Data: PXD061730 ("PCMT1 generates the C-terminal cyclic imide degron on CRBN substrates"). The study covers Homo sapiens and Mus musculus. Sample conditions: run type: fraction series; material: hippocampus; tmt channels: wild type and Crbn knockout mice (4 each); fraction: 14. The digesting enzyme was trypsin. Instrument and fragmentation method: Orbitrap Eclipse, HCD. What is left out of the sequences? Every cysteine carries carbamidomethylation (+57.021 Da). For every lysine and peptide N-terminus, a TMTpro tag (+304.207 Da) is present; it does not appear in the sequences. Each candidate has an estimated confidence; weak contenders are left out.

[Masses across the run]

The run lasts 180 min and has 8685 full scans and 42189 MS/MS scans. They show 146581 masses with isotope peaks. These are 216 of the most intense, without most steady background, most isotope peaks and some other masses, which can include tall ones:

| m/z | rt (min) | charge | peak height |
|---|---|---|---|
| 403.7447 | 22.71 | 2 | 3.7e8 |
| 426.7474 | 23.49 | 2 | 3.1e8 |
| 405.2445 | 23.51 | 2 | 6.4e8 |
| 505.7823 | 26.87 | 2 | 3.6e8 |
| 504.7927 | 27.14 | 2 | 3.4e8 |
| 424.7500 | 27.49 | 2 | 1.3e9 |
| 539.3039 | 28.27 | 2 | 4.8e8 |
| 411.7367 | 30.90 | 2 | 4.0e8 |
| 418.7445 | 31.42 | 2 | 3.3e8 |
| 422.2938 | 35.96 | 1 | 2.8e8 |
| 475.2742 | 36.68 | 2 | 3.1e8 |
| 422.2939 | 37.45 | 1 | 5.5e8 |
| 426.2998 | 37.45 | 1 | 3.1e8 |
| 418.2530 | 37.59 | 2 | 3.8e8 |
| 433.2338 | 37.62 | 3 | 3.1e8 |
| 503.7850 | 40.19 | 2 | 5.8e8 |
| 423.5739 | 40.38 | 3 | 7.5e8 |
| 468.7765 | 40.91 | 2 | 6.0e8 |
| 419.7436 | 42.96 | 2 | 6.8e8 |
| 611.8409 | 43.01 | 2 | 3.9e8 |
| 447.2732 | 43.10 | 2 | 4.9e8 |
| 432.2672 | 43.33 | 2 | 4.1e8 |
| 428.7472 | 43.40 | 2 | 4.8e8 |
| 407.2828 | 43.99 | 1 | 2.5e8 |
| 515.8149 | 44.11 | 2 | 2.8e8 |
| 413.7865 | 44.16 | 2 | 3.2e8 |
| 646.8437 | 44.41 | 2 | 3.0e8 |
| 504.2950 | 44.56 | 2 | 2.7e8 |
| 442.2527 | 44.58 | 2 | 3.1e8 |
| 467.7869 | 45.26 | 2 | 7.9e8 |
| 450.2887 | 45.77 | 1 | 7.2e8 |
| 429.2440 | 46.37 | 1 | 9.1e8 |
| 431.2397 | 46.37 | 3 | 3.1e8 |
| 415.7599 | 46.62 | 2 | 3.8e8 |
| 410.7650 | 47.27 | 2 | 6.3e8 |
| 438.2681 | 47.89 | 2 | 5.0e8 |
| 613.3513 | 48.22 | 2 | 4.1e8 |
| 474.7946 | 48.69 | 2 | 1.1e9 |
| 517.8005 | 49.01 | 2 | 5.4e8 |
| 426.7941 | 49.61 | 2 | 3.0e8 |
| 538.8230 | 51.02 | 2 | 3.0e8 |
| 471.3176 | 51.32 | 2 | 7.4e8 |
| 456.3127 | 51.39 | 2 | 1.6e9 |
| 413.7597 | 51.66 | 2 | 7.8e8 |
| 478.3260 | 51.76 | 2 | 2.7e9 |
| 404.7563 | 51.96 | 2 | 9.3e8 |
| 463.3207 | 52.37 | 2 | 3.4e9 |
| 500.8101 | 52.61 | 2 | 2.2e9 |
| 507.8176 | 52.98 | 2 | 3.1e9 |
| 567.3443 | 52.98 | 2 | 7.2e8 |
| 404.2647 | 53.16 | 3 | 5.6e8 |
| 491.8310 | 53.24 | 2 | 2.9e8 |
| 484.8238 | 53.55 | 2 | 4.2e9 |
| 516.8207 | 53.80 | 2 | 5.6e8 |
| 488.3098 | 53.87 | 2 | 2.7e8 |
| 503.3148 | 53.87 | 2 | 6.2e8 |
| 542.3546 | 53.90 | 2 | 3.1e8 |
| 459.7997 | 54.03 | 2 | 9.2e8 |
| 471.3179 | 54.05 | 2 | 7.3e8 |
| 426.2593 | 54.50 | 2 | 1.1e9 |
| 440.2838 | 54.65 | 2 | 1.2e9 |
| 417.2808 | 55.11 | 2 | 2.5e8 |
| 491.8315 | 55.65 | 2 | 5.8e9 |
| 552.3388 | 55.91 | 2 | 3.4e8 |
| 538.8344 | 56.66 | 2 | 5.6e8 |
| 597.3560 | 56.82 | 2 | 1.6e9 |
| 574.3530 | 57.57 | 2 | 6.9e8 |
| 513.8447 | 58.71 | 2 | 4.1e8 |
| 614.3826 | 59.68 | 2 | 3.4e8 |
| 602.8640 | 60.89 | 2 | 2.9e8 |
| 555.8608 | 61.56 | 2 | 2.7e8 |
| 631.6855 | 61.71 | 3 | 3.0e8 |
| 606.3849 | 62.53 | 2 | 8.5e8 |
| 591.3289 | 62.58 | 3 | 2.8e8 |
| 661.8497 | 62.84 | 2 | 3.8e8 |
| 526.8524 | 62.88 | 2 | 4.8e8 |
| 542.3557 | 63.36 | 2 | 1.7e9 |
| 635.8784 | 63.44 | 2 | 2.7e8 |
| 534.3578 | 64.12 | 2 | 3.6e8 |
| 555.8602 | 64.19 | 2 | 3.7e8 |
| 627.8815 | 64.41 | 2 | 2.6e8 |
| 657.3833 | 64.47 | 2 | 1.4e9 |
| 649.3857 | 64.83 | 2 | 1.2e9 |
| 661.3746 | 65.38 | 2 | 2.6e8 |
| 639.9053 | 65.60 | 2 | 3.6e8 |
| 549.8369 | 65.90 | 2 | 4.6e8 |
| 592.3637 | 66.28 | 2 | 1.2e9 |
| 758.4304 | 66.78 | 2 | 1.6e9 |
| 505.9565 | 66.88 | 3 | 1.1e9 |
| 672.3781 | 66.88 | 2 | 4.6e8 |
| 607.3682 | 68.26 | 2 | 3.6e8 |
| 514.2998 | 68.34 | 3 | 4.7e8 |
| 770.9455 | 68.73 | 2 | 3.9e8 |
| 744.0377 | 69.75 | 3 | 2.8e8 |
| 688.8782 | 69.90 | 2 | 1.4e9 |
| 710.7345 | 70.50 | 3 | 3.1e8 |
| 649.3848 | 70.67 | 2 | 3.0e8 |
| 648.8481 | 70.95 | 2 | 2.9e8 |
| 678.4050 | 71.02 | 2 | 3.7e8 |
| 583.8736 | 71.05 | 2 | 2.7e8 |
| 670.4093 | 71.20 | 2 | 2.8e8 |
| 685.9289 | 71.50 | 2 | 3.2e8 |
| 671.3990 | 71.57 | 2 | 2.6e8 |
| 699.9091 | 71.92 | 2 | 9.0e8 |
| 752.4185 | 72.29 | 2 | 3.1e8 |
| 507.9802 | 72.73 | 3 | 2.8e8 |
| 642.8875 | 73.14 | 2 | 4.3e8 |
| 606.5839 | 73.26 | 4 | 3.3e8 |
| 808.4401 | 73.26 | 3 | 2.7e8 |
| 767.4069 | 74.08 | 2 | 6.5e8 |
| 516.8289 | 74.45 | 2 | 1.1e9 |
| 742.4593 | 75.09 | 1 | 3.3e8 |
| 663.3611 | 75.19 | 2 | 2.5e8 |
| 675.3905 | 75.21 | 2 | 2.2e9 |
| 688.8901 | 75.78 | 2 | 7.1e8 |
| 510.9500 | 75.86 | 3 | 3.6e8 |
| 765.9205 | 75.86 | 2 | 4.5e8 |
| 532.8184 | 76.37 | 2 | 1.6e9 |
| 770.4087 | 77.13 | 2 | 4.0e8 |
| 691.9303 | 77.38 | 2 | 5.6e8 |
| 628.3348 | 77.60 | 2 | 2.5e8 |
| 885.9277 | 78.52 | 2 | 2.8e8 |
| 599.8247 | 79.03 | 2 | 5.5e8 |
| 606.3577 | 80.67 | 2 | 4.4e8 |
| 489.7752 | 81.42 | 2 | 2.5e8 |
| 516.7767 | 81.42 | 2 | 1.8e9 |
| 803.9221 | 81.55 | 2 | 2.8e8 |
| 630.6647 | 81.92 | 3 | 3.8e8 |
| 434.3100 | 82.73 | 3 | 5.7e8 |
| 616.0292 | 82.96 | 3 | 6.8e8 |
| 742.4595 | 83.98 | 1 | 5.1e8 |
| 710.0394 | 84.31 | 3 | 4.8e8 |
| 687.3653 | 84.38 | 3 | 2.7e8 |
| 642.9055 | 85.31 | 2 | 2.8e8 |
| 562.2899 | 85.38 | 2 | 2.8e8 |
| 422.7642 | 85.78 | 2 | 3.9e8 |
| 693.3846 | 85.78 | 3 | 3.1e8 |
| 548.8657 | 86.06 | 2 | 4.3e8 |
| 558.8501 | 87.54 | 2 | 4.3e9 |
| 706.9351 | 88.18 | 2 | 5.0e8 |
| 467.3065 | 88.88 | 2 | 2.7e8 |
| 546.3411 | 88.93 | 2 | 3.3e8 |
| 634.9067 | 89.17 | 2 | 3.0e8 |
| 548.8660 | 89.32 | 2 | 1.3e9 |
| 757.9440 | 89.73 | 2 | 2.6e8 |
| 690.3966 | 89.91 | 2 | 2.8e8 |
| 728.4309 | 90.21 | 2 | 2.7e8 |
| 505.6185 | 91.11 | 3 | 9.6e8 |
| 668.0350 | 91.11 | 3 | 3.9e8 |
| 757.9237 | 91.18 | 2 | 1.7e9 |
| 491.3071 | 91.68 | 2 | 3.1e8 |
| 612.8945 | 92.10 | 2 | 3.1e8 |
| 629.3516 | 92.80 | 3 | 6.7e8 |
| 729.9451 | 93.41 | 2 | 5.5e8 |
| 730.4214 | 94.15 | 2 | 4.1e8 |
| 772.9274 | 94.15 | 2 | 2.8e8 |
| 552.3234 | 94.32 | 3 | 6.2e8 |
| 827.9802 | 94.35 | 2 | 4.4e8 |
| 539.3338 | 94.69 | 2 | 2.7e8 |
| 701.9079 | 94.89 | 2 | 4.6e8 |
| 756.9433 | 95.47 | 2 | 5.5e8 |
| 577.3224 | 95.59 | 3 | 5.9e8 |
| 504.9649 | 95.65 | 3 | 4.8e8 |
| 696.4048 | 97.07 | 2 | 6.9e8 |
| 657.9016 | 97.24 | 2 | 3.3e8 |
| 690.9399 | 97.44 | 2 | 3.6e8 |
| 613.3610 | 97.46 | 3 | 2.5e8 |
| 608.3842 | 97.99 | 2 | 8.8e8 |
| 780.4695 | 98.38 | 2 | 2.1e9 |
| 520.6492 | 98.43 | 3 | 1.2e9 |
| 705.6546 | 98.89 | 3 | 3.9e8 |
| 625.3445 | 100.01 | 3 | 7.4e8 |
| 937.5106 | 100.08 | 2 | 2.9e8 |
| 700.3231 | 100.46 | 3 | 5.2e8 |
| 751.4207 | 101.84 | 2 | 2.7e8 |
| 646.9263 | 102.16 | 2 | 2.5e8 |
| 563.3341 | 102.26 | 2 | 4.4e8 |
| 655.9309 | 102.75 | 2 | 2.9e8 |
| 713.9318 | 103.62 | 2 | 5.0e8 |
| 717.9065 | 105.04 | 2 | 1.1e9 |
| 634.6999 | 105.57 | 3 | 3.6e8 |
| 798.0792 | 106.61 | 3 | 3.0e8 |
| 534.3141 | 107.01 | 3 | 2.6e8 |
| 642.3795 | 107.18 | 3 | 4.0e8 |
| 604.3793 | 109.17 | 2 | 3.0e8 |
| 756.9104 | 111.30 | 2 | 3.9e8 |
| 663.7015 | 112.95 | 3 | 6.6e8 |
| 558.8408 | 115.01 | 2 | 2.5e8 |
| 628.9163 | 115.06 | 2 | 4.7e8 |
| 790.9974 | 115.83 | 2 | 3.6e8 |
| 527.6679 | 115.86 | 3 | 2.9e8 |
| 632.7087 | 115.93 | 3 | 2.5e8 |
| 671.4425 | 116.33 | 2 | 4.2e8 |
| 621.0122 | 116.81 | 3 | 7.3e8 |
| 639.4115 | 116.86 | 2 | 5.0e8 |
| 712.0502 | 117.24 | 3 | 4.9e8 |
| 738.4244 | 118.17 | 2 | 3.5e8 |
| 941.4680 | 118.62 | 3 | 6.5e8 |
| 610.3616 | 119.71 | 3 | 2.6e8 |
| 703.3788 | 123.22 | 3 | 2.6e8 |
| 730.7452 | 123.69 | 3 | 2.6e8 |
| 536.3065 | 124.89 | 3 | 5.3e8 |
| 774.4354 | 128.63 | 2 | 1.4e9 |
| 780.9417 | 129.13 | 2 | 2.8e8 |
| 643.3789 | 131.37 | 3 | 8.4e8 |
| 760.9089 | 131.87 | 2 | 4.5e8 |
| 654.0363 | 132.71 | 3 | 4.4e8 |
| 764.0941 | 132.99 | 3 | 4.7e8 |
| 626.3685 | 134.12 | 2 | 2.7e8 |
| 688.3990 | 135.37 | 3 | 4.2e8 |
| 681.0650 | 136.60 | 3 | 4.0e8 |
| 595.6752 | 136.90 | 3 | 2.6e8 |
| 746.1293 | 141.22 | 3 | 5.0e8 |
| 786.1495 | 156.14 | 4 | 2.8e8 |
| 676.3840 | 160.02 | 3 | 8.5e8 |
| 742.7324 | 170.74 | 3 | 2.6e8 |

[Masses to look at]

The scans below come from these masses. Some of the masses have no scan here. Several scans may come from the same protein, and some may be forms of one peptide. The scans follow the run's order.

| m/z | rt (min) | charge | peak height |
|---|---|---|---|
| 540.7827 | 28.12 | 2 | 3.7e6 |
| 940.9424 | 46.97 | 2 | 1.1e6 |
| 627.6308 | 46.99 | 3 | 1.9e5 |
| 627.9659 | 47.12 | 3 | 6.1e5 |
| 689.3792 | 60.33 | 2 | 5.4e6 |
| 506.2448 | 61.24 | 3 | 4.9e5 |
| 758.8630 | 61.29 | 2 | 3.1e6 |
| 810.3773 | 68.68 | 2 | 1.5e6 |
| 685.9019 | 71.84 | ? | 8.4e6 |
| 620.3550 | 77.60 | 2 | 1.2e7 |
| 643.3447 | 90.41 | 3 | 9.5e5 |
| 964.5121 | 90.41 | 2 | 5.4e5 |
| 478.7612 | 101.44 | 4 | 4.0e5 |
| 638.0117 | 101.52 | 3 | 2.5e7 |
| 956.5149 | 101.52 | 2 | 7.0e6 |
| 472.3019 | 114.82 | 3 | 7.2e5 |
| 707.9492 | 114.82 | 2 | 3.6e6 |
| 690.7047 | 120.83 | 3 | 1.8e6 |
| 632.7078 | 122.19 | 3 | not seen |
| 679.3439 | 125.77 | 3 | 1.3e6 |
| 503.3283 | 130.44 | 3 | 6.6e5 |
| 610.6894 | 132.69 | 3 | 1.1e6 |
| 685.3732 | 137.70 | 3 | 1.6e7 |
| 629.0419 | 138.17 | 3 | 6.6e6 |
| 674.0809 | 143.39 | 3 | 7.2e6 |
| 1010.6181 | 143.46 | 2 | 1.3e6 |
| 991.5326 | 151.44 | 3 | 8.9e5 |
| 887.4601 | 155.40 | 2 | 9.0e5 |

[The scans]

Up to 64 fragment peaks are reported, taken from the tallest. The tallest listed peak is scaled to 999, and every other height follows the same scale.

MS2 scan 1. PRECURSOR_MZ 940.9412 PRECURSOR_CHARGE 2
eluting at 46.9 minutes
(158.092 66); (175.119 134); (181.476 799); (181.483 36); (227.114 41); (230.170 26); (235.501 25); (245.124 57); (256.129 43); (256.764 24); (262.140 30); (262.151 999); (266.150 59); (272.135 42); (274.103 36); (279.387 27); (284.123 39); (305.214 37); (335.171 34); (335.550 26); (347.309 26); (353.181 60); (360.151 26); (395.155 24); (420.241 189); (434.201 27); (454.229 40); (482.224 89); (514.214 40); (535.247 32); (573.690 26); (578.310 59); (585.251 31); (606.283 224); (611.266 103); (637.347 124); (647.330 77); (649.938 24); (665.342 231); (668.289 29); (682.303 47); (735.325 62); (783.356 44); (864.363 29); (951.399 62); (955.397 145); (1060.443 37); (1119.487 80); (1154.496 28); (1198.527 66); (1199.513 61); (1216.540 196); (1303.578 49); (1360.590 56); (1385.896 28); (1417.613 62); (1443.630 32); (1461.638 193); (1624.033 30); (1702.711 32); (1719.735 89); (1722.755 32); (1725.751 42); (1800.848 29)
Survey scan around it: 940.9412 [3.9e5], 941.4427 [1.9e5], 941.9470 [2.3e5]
Leading candidate: DTGSPPASEEATGDSR [almost certain, 99%]
Fragment assignments: y_2 262.151 | b_4 665.342 | y_6 606.283 | y_12 1216.540 | y_15 1461.638 | b_1 420.241 | y_1 175.119 | a_4 637.347 | int(PPASEE) 611.266 | int(PPASE) 482.224 | y_11 1119.487 | b_4-H2O 647.330 | y_12-H2O 1198.527 | y_1-NH3 158.092 | y_9 951.399 | y_7 735.325 | y_12-NH3 1199.513 | int(SPPA) 353.181 | int(PPA) 266.150 | b_3 578.310 | y_2-NH3 245.124 | y_14 1360.590 | y_13 1303.578 | int(PAS) 256.129 | int(PASEE) 514.214 | cleaved tag 305.214 | int(TGD) 274.103 | y_15-H2O 1443.630 | y_5 535.247 | int(PASEEA) 585.251 | y_8 864.363 | y_4 434.201 | y_3-NH3 360.151

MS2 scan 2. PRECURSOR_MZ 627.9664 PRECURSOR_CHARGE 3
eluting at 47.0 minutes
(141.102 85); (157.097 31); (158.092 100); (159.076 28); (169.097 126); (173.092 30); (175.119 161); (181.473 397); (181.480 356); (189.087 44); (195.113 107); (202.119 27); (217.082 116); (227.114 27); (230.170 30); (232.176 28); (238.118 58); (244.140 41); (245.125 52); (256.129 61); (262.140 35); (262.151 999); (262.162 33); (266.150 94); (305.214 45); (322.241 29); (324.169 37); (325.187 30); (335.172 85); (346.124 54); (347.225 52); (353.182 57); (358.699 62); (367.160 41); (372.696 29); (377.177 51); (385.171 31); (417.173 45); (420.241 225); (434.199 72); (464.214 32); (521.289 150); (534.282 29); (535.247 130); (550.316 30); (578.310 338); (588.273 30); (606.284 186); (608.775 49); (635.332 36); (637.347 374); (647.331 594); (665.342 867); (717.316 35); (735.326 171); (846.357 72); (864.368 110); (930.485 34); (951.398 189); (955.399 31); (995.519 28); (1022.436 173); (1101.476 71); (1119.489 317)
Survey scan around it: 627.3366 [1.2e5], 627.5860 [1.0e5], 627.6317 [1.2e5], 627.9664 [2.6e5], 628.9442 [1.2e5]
Leading candidate: DTGSPPASEEATGDSR via the M+1 peak [almost certain, 99%]
Fragment assignments: y_2 262.151 | b_4 665.342 | b_4-H2O 647.331 | a_4 637.347 | b_3 578.310 | y_11 1119.489 | b_1 420.241 | y_9 951.398 | y_6 606.284 | y_10 1022.436 | y_7 735.326 | y_1 175.119 | b_2 521.289 | y_5 535.247 | int(PA) 169.097 | int(SE) 217.082 | y_8 864.368 | int(PP) 195.113 | y_1-NH3 158.092 | int(PPA) 266.150 | int(PA-CO) 141.102 | y_4 434.199 | y_8-H2O 846.357 | y_11-H2O 1101.476 | int(PAS) 256.129 | int(PAS-H2O) 238.118 | int(SPPA) 353.182 | int(SEE) 346.124 | y_2-NH3 245.125 | y_3 377.177 | y_12(2+) 608.775 | y_4-NH3 417.173 | cleaved tag 305.214 | int(SE-CO) 189.087 | y_2-H2O 244.140 | y_7-H2O 717.316 | b_7 930.485 | int(PASE) 385.171 | y_6-H2O 588.273 | a_3 550.316 | int(AT) 173.092 | int(TG) 159.076

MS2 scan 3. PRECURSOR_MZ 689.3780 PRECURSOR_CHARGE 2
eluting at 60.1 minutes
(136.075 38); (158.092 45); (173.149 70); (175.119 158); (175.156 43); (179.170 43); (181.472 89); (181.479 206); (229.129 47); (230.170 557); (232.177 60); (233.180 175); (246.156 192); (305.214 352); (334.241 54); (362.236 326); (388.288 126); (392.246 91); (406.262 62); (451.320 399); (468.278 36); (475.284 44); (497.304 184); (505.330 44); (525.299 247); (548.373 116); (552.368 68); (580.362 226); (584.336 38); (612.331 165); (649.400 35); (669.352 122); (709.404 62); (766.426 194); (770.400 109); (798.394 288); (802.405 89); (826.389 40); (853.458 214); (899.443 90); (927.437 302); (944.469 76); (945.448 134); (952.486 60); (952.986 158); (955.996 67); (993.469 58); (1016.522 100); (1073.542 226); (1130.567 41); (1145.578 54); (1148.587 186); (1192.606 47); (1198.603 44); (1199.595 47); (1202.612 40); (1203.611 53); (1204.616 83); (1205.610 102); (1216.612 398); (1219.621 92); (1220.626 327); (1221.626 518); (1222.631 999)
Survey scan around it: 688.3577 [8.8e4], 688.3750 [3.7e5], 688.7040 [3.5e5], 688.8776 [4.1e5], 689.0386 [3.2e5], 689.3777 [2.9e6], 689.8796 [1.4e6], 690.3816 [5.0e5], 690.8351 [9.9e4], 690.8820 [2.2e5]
Leading candidate: GYSGEEK [almost certain, 99%]
Fragment assignments: y_1 451.320 | cleaved tag 305.214 | b_1 362.236 | b_6 927.437 | b_5 798.394 | b_2 525.299 | y_2 580.362 | y_5 853.458 | y_4 766.426 | a_2 497.304 | b_3 612.331 | b_4 669.352 | a_5 770.400 | y_6 1016.522 | a_6 899.443 | y_3 709.404 | a_1 334.241 | immonium Y 136.075 | a_3 584.336

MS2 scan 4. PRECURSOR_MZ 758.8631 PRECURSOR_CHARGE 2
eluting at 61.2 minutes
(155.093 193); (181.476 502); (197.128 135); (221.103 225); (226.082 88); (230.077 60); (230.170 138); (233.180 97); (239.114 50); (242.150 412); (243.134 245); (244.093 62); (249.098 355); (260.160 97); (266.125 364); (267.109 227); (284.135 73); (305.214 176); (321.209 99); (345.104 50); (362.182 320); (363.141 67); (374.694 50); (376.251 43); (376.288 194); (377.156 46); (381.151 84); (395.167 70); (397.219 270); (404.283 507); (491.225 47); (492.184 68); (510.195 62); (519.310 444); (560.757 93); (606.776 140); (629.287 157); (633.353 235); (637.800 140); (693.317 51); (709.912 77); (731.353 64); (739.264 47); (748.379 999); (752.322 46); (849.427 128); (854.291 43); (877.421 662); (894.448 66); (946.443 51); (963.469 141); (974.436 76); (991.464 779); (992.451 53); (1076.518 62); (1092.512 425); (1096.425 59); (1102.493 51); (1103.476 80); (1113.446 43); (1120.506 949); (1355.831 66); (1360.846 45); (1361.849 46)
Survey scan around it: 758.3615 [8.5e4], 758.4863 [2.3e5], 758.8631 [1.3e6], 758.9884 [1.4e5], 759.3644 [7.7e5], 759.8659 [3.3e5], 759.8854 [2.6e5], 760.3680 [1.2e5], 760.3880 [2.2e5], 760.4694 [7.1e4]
Leading candidate: VDNDENEHQL [almost certain, 99%]
Fragment assignments: b_4 748.379 | b_7 1120.506 | b_6 991.464 | b_5 877.421 | b_1 404.283 | b_2 519.310 | a_7 1092.512 | y_2-H2O 242.150 | int(HQ) 266.125 | int(EH-H2O) 249.098 | y_3 397.219 | y_2-NH3 243.134 | b_3 633.353 | int(EH) 267.109 | a_1 376.288 | cleaved tag 305.214 | b_8(2+) 629.287 | a_6 963.469 | a_5 849.427 | y_2 260.160 | int(EN-H2O) 226.082 | int(NEH) 381.151 | b_7-NH3 1103.476 | b_6-NH3 974.436 | int(EHQ) 395.167 | int(NEH-H2O) 363.141 | b_4-NH3 731.353 | int(ENEH) 510.195 | int(EN) 244.093 | int(DN) 230.077 | y_9-NH3 1096.425 | b_7-H2O 1102.493 | b_9(2+) 693.317 | int(EH-CO) 239.114 | int(DND) 345.104 | y_6-NH3 752.322 | int(EHQ-H2O) 377.156 | y_9 1113.446

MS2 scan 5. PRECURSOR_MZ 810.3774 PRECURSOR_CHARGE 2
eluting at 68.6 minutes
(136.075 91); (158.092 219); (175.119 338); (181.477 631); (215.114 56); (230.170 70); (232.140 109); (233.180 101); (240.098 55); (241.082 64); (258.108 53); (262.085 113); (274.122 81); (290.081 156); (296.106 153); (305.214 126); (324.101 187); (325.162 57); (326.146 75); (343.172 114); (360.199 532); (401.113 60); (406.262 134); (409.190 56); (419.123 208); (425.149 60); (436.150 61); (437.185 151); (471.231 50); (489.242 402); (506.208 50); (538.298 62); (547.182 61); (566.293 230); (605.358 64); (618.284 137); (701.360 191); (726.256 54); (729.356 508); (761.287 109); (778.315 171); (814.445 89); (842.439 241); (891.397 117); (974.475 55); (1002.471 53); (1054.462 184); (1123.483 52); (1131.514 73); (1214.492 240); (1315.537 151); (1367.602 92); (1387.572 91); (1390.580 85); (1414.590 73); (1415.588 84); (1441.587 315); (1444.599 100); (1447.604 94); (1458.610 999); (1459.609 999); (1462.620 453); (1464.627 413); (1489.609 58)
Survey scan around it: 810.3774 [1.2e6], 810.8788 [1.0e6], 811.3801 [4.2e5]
Leading candidate: TCYICEEQGR [almost certain, 99%]
Fragment assignments: y_3 360.199 | b_3 729.356 | y_4 489.242 | y_1 175.119 | b_4 842.439 | y_9 1214.492 | b_2 566.293 | y_1-NH3 158.092 | int(CEE) 419.123 | a_3 701.360 | y_8 1054.462 | y_6 778.315 | int(CYI) 437.185 | y_5 618.284 | b_1 406.262 | cleaved tag 305.214 | y_7 891.397 | y_3-NH3 343.172 | y_6-NH3 761.287 | y_2 232.140 | immonium Y 136.075 | a_4 814.445 | b_6 1131.514 | a_2 538.298 | int(CEEQ) 547.182 | int(CEE-H2O) 401.113 | y_2-NH3 215.114 | a_5 974.475 | b_5 1002.471 | y_4-H2O 471.231

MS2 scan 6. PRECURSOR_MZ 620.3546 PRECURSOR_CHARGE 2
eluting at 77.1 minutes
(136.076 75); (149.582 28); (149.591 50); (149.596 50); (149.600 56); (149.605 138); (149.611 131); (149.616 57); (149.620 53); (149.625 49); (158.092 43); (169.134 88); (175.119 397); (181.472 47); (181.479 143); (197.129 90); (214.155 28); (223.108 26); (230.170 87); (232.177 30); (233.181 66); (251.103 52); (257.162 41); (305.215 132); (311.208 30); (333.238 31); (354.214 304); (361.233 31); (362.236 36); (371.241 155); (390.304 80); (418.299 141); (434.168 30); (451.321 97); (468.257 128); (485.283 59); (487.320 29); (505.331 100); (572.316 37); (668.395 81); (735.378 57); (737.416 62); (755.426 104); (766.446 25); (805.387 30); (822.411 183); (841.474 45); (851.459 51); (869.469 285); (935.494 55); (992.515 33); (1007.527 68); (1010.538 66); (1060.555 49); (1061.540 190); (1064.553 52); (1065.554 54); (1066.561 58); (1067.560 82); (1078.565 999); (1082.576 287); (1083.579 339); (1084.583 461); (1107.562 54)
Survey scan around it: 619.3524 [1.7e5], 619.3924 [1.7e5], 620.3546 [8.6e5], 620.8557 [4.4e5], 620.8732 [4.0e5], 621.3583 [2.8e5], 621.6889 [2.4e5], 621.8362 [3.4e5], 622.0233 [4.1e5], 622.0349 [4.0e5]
Leading candidate: ISYSNPVR [almost certain, 99%]
Fragment assignments: y_1 175.119 | y_3-NH3 354.214 | b_5 869.469 | y_7 822.411 | y_3 371.241 | b_1 418.299 | cleaved tag 305.215 | y_4-NH3 468.257 | b_4 755.426 | b_2 505.331 | b_3 668.395 | a_1 390.304 | immonium Y 136.076 | b_4-H2O 737.416 | y_4 485.283 | y_6 735.378 | b_5-H2O 851.459 | a_5 841.474 | y_1-NH3 158.092 | y_2-NH3 257.162 | y_5 572.316 | y_7-NH3 805.387 | b_2-H2O 487.320

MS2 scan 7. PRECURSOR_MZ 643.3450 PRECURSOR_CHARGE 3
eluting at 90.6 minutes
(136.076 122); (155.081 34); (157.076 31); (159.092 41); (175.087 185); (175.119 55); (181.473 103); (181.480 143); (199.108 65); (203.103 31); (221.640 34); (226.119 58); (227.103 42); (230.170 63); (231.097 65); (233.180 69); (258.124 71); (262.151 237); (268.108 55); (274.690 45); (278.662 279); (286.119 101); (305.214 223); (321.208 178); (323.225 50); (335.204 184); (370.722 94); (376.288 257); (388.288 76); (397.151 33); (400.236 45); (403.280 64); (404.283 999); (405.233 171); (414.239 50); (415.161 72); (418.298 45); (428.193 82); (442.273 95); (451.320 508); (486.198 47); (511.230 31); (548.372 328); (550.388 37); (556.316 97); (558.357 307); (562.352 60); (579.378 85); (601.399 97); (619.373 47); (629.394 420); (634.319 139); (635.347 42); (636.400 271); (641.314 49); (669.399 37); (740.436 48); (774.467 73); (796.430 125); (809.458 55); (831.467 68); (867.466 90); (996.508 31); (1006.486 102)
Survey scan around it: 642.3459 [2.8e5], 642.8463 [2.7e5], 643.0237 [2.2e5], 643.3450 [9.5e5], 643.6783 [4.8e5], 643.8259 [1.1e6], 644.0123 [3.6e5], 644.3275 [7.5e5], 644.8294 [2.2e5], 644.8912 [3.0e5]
Leading candidate: VPGAW(+15.99)TEACGQK [highly likely, 90%]
Fragment assignments: b_1 404.283 | y_1 451.320 | b_4 629.394 | b_3 558.357 | y_3 636.400 | a_1 376.288 | cleaved tag 305.214 | y_4 796.430 | a_4 601.399 | y_5 867.466 | y_2 579.378 | int(PGAW(+15.99)) 428.193 | b_5 831.467 | int(TE) 231.097 | y_2-NH3 562.352 | int(PGA) 226.119 | y_8-H2O(2+) 641.314 | y_3-NH3 619.373 | immonium W 159.092 | int(PG) 155.081 | int(TE-CO) 203.103 | y_6 996.508

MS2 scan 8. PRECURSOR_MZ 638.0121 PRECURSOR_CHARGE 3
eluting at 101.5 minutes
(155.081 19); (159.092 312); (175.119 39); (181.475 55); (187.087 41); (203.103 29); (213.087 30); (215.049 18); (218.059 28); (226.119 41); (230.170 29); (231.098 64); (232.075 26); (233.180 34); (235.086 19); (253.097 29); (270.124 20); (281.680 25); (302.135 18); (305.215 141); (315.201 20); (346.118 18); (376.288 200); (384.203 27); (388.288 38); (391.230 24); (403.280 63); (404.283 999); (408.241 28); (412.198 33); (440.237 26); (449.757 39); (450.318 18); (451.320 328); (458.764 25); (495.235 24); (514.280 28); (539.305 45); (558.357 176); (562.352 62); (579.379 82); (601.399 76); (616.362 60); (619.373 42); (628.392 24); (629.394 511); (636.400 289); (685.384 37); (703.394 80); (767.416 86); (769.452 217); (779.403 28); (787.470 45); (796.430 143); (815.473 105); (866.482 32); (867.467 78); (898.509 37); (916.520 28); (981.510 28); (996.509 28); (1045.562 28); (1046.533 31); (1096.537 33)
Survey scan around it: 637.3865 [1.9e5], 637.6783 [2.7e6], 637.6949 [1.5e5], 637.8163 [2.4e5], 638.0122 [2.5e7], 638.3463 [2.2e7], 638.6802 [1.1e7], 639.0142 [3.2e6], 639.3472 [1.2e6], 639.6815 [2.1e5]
Relative to scan 7, this peptide measures about 16.00 Da lighter. Shared peaks include scan 7's b_3, b_4, y_1, y_2, y_3, y_4, y_5 and y_6. Moved by the same mass: scan 7's b_5 to 815.473.
Leading candidate: VPGAWTEACGQK [almost certain, 99%]
Fragment assignments: b_1 404.283 | b_4 629.394 | y_1 451.320 | immonium W 159.092 | y_3 636.400 | a_1 376.288 | b_3 558.357 | y_4 796.430 | cleaved tag 305.215 | b_5 815.473 | y_2 579.379 | y_5 867.467 | a_4 601.399 | int(TE) 231.098 | y_2-NH3 562.352 | y_3-NH3 619.373 | int(PGA) 226.119 | b_6-H2O 898.509 | int(PGAW) 412.198 | int(TE-H2O) 213.087 | int(TE-CO) 203.103 | b_6 916.520 | y_6 996.509 | y_4-NH3 779.403 | b_7 1045.562 | int(CG) 218.059 | int(AC) 232.075 | y_2-NH3(2+) 281.680 | int(PG) 155.081 | int(CGQ) 346.118 | int(TEA) 302.135

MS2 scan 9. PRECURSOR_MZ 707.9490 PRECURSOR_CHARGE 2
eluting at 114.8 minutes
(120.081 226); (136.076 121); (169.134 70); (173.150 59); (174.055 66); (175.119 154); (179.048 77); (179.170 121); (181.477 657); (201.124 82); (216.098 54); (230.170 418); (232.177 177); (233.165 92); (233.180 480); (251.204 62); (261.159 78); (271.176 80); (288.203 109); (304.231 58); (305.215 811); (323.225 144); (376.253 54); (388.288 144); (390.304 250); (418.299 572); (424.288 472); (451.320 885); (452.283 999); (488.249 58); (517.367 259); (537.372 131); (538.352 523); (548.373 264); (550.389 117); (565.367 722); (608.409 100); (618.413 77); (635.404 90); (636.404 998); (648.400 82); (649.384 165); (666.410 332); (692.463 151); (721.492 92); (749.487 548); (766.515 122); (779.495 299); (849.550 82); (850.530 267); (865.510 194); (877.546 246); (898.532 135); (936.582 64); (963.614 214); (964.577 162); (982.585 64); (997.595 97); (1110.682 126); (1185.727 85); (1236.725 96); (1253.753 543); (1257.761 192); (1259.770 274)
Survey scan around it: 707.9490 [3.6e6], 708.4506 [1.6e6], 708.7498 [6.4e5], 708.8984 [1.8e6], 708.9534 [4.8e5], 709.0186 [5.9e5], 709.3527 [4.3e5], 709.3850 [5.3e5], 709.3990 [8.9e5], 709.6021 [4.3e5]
Leading candidate: FLALQSK [almost certain, 99%]
Fragment assignments: b_1 452.283 | b_3 636.404 | y_1 451.320 | cleaved tag 305.215 | b_2 565.367 | b_4 749.487 | y_2 538.352 | a_1 424.288 | y_3 666.410 | y_4 779.495 | y_5 850.530 | b_5 877.546 | immonium F 120.081 | y_6 963.614 | y_3-NH3 649.384 | b_6 964.577 | a_2 537.372 | a_3 608.409 | a_4 721.492 | a_5 849.550 | y_3-H2O 648.400 | a_6 936.582 | int(QS) 216.098

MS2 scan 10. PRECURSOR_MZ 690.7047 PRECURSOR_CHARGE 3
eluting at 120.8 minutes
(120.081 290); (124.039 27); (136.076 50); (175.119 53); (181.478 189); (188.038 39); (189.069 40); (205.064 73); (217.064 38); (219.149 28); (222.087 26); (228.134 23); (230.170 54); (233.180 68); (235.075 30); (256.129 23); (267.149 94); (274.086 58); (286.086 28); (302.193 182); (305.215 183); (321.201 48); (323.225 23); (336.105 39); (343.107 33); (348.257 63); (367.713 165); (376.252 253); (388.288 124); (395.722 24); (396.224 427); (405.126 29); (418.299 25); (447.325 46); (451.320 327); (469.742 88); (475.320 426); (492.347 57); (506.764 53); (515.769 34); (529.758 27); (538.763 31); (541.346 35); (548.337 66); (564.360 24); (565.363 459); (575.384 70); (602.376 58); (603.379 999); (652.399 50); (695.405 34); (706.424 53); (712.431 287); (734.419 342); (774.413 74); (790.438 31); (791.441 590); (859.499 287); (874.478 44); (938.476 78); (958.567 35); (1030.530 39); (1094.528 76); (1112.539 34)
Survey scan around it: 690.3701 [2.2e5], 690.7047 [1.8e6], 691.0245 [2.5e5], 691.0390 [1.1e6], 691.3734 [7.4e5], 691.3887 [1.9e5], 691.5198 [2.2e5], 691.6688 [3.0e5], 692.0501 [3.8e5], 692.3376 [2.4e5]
Leading candidate: AVQMGM(+15.99)SSVFFNK [almost certain, 99%]
Fragment assignments: b_3 603.379 | b_5 791.441 | y_2 565.363 | b_2 475.320 | b_4 734.419 | y_1 451.320 | immonium F 120.081 | y_4 859.499 | y_3 712.431 | b_1 376.252 | cleaved tag 305.215 | b_6 938.476 | b_8-H2O 1094.528 | b_5-NH3 774.413 | int(GM(+15.99)) 205.064 | a_3 575.384 | y_2-NH3 548.337 | a_1 348.257 | a_4 706.424 | a_2 447.325 | b_6-CH4SO 874.478 | int(MG) 189.069 | int(MGM(+15.99)) 336.105 | int(M(+15.99)S-H2O) 217.064 | y_5 958.567 | y_3-NH3 695.405 | b_8 1112.539 | int(M(+15.99)S) 235.075 | int(VQ) 228.134

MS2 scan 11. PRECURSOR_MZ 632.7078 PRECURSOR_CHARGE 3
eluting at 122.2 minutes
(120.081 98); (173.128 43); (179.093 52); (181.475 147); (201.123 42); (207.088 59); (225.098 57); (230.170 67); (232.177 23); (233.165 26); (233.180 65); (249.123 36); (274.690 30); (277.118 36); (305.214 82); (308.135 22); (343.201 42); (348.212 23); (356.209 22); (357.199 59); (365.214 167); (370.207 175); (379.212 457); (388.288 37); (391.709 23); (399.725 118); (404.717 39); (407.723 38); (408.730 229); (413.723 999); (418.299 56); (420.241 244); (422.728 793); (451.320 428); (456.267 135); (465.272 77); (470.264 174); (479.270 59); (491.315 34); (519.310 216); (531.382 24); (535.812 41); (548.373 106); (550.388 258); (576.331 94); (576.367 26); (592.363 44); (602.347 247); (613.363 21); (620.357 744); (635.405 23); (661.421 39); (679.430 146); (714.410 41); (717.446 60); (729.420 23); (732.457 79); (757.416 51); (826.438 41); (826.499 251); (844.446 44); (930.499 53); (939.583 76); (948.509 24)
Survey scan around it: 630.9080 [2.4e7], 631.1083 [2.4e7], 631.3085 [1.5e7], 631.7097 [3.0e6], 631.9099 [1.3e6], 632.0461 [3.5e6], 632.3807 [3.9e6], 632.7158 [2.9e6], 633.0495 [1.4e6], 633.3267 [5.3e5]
Leading candidate: DVTHSIIFEVK [almost certain, 99%]
Fragment assignments: b_5-H2O(2+) 413.723 | b_5(2+) 422.728 | b_3 620.357 | b_4(2+) 379.212 | y_1 451.320 | y_2 550.388 | y_4 826.499 | b_3-H2O 602.347 | b_1 420.241 | b_2 519.310 | b_4-H2O(2+) 370.207 | b_6-H2O(2+) 470.264 | y_3 679.430 | immonium F 120.081 | cleaved tag 305.214 | y_5 939.583 | int(HS-H2O) 207.088 | b_6(2+) 479.270 | int(HS) 225.098 | b_4 757.416 | a_3 592.363 | b_5 844.446 | int(VT-CO) 173.128 | int(VT) 201.123 | b_7(2+) 535.812 | b_5-H2O 826.438 | y_3-H2O 661.421 | int(FE-CO) 249.123 | int(FE) 277.118 | a_2 491.315 | a_4 729.420

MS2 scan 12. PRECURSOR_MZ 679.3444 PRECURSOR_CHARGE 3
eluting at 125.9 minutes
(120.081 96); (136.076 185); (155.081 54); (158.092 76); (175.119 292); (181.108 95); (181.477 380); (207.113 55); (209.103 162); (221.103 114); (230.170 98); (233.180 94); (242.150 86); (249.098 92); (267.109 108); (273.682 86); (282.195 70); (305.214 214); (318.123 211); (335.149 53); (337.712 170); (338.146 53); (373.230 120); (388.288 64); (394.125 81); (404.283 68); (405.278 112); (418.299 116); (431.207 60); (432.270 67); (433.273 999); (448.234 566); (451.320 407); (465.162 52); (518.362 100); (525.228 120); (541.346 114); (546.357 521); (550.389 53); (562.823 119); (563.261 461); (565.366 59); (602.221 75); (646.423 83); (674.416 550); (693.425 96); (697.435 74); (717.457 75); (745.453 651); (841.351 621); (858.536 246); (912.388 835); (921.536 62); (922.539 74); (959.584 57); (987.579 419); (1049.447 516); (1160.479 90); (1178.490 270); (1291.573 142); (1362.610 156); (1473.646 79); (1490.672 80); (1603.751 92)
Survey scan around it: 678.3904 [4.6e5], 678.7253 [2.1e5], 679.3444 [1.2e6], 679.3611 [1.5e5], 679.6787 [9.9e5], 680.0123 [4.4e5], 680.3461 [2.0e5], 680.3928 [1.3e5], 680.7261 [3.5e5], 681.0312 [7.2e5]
Leading candidate: QIQALEHAYDDLCR [almost certain, 99%]
Fragment assignments: b_1 433.273 | y_7 912.388 | b_4 745.453 | y_6 841.351 | y_3 448.234 | b_3 674.416 | b_2 546.357 | y_8 1049.447 | y_4 563.261 | b_6 987.579 | y_1 175.119 | y_9 1178.490 | b_5 858.536 | cleaved tag 305.214 | y_2-NH3 318.123 | immonium Y 136.076 | int(HA) 209.103 | y_11 1362.610 | y_10 1291.573 | y_8(2+) 525.228 | b_7(2+) 562.823 | a_1 405.278 | int(EH) 267.109 | a_2 518.362 | int(HA-CO) 181.108 | int(EH-H2O) 249.098 | y_13 1603.751 | y_9-H2O 1160.479 | int(IQ) 242.150 | a_3 646.423 | int(YDD) 394.125 | y_12 1490.672 | y_12-NH3 1473.646 | y_1-NH3 158.092 | a_4 717.457 | y_3-NH3 431.207 | a_6 959.584 | y_2 335.149 | int(EHA) 338.146 | int(AYDD) 465.162

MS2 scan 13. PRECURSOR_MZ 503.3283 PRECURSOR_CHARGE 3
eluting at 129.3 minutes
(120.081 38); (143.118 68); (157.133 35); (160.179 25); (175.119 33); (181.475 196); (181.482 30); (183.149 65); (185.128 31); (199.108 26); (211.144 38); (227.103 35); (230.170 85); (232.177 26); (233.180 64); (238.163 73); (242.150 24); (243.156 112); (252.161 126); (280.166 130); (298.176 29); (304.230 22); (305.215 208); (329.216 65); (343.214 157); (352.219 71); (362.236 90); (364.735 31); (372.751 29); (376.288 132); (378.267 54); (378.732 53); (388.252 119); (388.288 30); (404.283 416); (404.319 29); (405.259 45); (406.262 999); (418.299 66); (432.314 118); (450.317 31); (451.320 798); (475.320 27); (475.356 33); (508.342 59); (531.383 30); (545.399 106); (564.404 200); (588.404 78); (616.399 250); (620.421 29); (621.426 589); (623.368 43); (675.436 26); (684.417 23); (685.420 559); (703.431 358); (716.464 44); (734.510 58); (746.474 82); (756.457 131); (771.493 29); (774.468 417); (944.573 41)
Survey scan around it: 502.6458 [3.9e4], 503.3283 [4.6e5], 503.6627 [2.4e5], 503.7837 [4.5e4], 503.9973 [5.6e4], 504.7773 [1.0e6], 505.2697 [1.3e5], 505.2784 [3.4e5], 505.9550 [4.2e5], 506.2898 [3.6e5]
Leading candidate: TPLSALGLK [almost certain, 99%]
Fragment assignments: b_1 406.262 | y_1 451.320 | y_3 621.426 | b_4-H2O 685.420 | b_5 774.468 | b_4 703.431 | b_3 616.399 | cleaved tag 305.215 | y_2 564.404 | b_5-H2O 756.457 | int(PLS-H2O) 280.166 | a_5 746.474 | a_3 588.404 | int(PL-CO) 183.149 | y_4 734.510 | a_1 378.267 | b_7 944.573 | int(PL) 211.144 | int(AL-CO) 157.133 | int(AL) 185.128 | int(PLS) 298.176 | a_2 475.320 | a_4 675.436 | int(ALG) 242.150

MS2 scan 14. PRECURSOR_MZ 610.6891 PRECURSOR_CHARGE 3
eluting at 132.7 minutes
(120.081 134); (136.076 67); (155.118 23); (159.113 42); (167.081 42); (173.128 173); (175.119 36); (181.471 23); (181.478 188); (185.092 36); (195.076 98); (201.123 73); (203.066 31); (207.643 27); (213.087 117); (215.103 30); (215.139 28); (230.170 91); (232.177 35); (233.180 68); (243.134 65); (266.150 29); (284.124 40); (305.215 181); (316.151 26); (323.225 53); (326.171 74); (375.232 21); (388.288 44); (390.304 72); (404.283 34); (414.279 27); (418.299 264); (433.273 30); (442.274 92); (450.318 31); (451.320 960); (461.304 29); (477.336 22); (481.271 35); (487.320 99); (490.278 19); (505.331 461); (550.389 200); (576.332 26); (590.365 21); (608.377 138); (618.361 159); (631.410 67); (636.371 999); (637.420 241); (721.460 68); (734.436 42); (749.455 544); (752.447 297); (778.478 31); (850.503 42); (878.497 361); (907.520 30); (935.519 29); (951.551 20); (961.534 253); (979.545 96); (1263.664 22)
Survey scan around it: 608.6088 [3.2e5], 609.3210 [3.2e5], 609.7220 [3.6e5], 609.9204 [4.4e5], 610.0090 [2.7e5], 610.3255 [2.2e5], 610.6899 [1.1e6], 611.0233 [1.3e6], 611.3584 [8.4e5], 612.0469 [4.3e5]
Leading candidate: LSMLETVDSVK [almost certain, 99%]
Fragment assignments: b_3 636.371 | y_1 451.320 | b_4 749.455 | b_2 505.331 | b_5 878.497 | y_4 752.447 | b_1 418.299 | b_6-H2O 961.534 | y_3 637.420 | y_2 550.389 | cleaved tag 305.215 | int(TV-CO) 173.128 | b_3-H2O 618.361 | a_3 608.377 | b_2-H2O 487.320 | b_6 979.545 | int(TV) 201.123 | a_1 390.304 | a_4 721.460 | int(LE) 243.134 | y_4-H2O 734.436 | a_5 850.503 | int(DS) 203.066 | int(VD) 215.103 | int(LE-CO) 215.139 | int(TVD) 316.151 | a_2 477.336 | a_6 951.551

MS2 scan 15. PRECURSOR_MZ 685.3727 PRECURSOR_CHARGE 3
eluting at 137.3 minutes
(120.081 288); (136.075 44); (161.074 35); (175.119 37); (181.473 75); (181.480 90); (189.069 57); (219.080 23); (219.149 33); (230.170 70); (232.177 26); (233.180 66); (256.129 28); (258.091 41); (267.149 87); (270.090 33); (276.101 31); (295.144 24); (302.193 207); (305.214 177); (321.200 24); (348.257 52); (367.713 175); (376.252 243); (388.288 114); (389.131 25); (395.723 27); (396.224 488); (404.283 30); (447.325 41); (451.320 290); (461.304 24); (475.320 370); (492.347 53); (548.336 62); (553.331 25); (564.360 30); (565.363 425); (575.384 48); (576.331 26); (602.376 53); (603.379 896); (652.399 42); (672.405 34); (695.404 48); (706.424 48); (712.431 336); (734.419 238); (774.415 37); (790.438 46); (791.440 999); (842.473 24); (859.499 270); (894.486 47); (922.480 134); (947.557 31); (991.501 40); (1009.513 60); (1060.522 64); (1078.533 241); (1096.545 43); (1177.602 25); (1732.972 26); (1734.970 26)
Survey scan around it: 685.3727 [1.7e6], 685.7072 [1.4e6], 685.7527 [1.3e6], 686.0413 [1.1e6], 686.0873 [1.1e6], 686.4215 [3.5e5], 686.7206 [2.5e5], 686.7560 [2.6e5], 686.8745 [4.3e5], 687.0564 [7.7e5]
Compared with scan 10, this peptide measures about 16.00 Da lighter. Recurring here: scan 10's b_2, b_3, b_4, b_5, y_1, y_2, y_3 and y_4. Moved by the same mass: scan 10's b_6 to 922.480, b_8 to 1096.545.
Leading candidate: AVQMGMSSVFFNK [almost certain, 99%]
Fragment assignments: b_5 791.440 | b_3 603.379 | y_2 565.363 | b_2 475.320 | y_3 712.431 | y_1 451.320 | immonium F 120.081 | y_4 859.499 | b_1 376.252 | b_8-H2O 1078.533 | b_4 734.419 | cleaved tag 305.214 | b_6 922.480 | int(FF-CO) 267.149 | y_2-NH3 548.336 | b_7 1009.513 | int(MG) 189.069 | a_1 348.257 | a_3 575.384 | y_3-NH3 695.404 | a_4 706.424 | a_6 894.486 | b_8 1096.545 | int(GMS-H2O) 258.091 | a_2 447.325 | b_7-H2O 991.501 | b_5-NH3 774.415 | int(MG-CO) 161.074 | int(GMS) 276.101 | b_9-H2O 1177.602 | y_4-NH3 842.473 | int(FF) 295.144 | int(MS) 219.080

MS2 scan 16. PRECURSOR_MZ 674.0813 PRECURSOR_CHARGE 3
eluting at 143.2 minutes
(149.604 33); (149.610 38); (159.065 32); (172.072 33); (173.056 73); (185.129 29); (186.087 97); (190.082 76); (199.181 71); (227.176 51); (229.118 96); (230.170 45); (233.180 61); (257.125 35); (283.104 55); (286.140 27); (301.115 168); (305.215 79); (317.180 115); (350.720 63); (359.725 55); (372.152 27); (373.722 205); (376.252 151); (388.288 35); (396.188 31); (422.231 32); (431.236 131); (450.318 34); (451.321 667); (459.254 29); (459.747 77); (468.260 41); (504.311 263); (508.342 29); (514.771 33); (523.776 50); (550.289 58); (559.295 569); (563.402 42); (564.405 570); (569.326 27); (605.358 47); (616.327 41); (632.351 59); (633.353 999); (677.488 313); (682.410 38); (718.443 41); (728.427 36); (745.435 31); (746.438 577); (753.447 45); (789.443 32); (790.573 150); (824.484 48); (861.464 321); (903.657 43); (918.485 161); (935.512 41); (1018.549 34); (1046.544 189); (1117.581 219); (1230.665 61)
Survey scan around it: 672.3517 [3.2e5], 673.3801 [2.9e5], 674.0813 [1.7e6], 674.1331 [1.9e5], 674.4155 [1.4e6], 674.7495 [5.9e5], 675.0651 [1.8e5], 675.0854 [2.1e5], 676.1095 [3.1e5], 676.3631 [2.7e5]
Leading candidate: AQEIDGQALLLLK [almost certain, 99%]
Fragment assignments: b_3 633.353 | y_1 451.321 | b_4 746.438 | y_2 564.405 | b_5 861.464 | y_3 677.488 | b_2 504.311 | b_8 1117.581 | b_7 1046.544 | int(DGQ) 301.115 | b_6 918.485 | b_1 376.252 | y_4 790.573 | int(GQ) 186.087 | int(ID) 229.118 | cleaved tag 305.215 | int(DG) 173.056 | int(LL-CO) 199.181 | b_9 1230.665 | int(LL) 227.176 | a_3 605.358 | y_5 903.657 | b_3-NH3 616.327 | a_4 718.443 | b_4-H2O 728.427 | int(GQA) 257.125 | a_7 1018.549 | int(AL) 185.129 | int(DGQA) 372.152 | int(IDG) 286.140

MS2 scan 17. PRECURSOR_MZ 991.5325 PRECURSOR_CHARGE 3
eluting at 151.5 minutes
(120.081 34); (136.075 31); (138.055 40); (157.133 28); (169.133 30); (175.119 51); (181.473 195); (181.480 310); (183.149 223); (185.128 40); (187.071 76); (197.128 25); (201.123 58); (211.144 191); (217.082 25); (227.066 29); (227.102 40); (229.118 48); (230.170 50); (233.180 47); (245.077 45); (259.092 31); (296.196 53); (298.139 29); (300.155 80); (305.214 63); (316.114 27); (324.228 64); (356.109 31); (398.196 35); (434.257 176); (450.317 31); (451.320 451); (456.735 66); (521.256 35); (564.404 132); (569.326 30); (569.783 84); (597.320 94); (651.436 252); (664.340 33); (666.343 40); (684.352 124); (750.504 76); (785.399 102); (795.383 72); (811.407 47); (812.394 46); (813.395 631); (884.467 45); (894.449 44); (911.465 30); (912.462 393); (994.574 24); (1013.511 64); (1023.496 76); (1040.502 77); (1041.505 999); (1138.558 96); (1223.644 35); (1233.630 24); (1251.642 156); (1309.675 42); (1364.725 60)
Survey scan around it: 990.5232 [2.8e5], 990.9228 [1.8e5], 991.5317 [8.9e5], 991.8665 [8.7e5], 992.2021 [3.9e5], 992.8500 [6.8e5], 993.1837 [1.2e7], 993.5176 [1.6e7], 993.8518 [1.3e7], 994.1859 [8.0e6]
Leading candidate: EYSEVEPIILSVGEEDEVSIK [almost certain, 99%]
Fragment assignments: b_6 1041.505 | b_4 813.395 | y_1 451.320 | b_5 912.462 | y_3 651.436 | int(PI-CO) 183.149 | int(PI) 211.144 | b_1 434.257 | b_8 1251.642 | y_2 564.404 | b_3 684.352 | a_4 785.399 | b_7 1138.558 | b_2 597.320 | int(GE) 187.071 | y_4 750.504 | b_6-H2O 1023.496 | b_4-H2O 795.383 | int(PII) 324.228 | a_6 1013.511 | cleaved tag 305.214 | b_9 1364.725 | int(LS) 201.123 | int(EV) 229.118 | a_5 884.467 | int(ED) 245.077 | b_5-H2O 894.449 | y_9 1309.675 | b_3-H2O 666.343 | int(EP) 227.102 | a_8 1223.644 | int(EE) 259.092 | immonium Y 136.075 | a_2 569.326 | int(ED-H2O) 227.066 | int(GEE) 316.114 | int(SE) 217.082 | b_8-H2O 1233.630 | y_6 994.574

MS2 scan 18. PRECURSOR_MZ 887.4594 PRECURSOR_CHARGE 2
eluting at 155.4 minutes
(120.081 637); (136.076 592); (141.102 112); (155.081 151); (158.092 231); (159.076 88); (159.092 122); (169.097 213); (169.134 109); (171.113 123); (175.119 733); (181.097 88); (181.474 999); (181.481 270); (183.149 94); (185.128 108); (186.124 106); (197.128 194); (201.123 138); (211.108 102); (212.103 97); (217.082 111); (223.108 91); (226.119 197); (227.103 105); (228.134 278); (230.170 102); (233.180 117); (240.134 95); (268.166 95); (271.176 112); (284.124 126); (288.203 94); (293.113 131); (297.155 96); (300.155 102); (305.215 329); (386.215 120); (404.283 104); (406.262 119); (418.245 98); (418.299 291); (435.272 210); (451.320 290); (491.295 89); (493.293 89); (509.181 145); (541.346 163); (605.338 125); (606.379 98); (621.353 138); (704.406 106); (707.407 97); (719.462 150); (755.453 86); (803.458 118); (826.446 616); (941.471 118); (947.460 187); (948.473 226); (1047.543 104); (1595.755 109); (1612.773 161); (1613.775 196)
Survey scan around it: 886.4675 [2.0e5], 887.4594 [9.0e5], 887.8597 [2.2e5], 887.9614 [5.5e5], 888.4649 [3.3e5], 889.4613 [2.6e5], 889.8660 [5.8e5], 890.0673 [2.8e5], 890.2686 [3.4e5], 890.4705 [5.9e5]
Leading candidate: WNVEDVYEFIR [almost certain, 99%]
Fragment assignments: y_1 175.119 | immonium F 120.081 | y_6 826.446 | immonium Y 136.076 | cleaved tag 305.215 | y_1-NH3 158.092 | b_5 948.473 | y_3 435.272 | b_2 605.338 | immonium W 159.092 | y_7 941.471 | y_2-NH3 271.176 | b_3 704.406 | b_6 1047.543 | y_3-NH3 418.245 | y_2 288.203 | b_1 491.295

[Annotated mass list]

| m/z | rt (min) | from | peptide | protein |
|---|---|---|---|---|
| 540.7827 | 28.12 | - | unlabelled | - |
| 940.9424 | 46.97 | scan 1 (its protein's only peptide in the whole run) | DTGSPPASEEATGDSR | Itfg2 (rests on one peptide) |
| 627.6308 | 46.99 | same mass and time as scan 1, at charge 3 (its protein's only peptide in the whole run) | DTGSPPASEEATGDSR | Itfg2 (rests on one peptide) |
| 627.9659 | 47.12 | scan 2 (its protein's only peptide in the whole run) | DTGSPPASEEATGDSR via the M+1 peak | Itfg2 (rests on one peptide) |
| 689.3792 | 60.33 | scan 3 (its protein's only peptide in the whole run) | GYSGEEK | Ptpn5 (rests on one peptide) |
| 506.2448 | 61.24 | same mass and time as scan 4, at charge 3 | VDNDENEHQL | Npm1 |
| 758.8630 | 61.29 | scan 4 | VDNDENEHQL | Npm1 |
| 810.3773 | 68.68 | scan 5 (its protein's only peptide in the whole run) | TCYICEEQGR | MLLT6 (rests on one peptide) |
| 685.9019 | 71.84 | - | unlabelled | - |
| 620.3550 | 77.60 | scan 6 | ISYSNPVR | Atg7 |
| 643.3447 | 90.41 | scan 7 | VPGAW(+15.99)TEACGQK | Aldh1l1 |
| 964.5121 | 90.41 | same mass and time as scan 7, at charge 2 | VPGAW(+15.99)TEACGQK | Aldh1l1 |
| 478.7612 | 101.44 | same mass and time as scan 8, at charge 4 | VPGAWTEACGQK | Aldh1l1 |
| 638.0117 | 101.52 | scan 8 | VPGAWTEACGQK | Aldh1l1 |
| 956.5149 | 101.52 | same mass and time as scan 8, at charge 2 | VPGAWTEACGQK | Aldh1l1 |
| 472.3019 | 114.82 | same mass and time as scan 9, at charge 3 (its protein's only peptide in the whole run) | FLALQSK | NSMCE2 (rests on one peptide) |
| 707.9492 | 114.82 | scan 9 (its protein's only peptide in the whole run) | FLALQSK | NSMCE2 (rests on one peptide) |
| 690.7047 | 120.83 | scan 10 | AVQMGM(+15.99)SSVFFNK | Aldh1l1 |
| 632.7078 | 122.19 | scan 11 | DVTHSIIFEVK | Atg7 |
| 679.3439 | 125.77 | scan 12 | QIQALEHAYDDLCR | Atg7 |
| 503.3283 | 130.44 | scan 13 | TPLSALGLK | Tns1 |
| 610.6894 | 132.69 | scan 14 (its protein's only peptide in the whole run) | LSMLETVDSVK | Plpbp (rests on one peptide) |
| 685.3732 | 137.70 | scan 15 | AVQMGMSSVFFNK | Aldh1l1 |
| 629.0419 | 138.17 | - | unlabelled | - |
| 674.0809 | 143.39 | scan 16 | AQEIDGQALLLLK | Phc2 (or a close relative) |
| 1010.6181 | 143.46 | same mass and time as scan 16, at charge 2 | AQEIDGQALLLLK | Phc2 (or a close relative) |
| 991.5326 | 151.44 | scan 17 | EYSEVEPIILSVGEEDEVSIK | Gfus |
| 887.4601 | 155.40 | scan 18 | WNVEDVYEFIR | Phc2 |

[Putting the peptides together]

- Scans 6, 11 and 12: 3 peptides of Ubiquitin-like modifier-activating enzyme ATG7 (Atg7, Q9D906). These scans cover residues 172-185, 274-284 and 386-393 of its 698 residues.
- Scans 7, 8, 10 and 15: 2 peptides of Cytosolic 10-formyltetrahydrofolate dehydrogenase (Aldh1l1, Q8R0Y6). These scans cover residues 230-241 and 691-703 of its 902 residues.
- Scans 16 and 18: 2 peptides of Polyhomeotic-like protein 2 (Phc2, Q9QWH1). These scans cover residues 786-796 and 810-822 of its 850 residues. 1 of the peptides could also come from a close relative.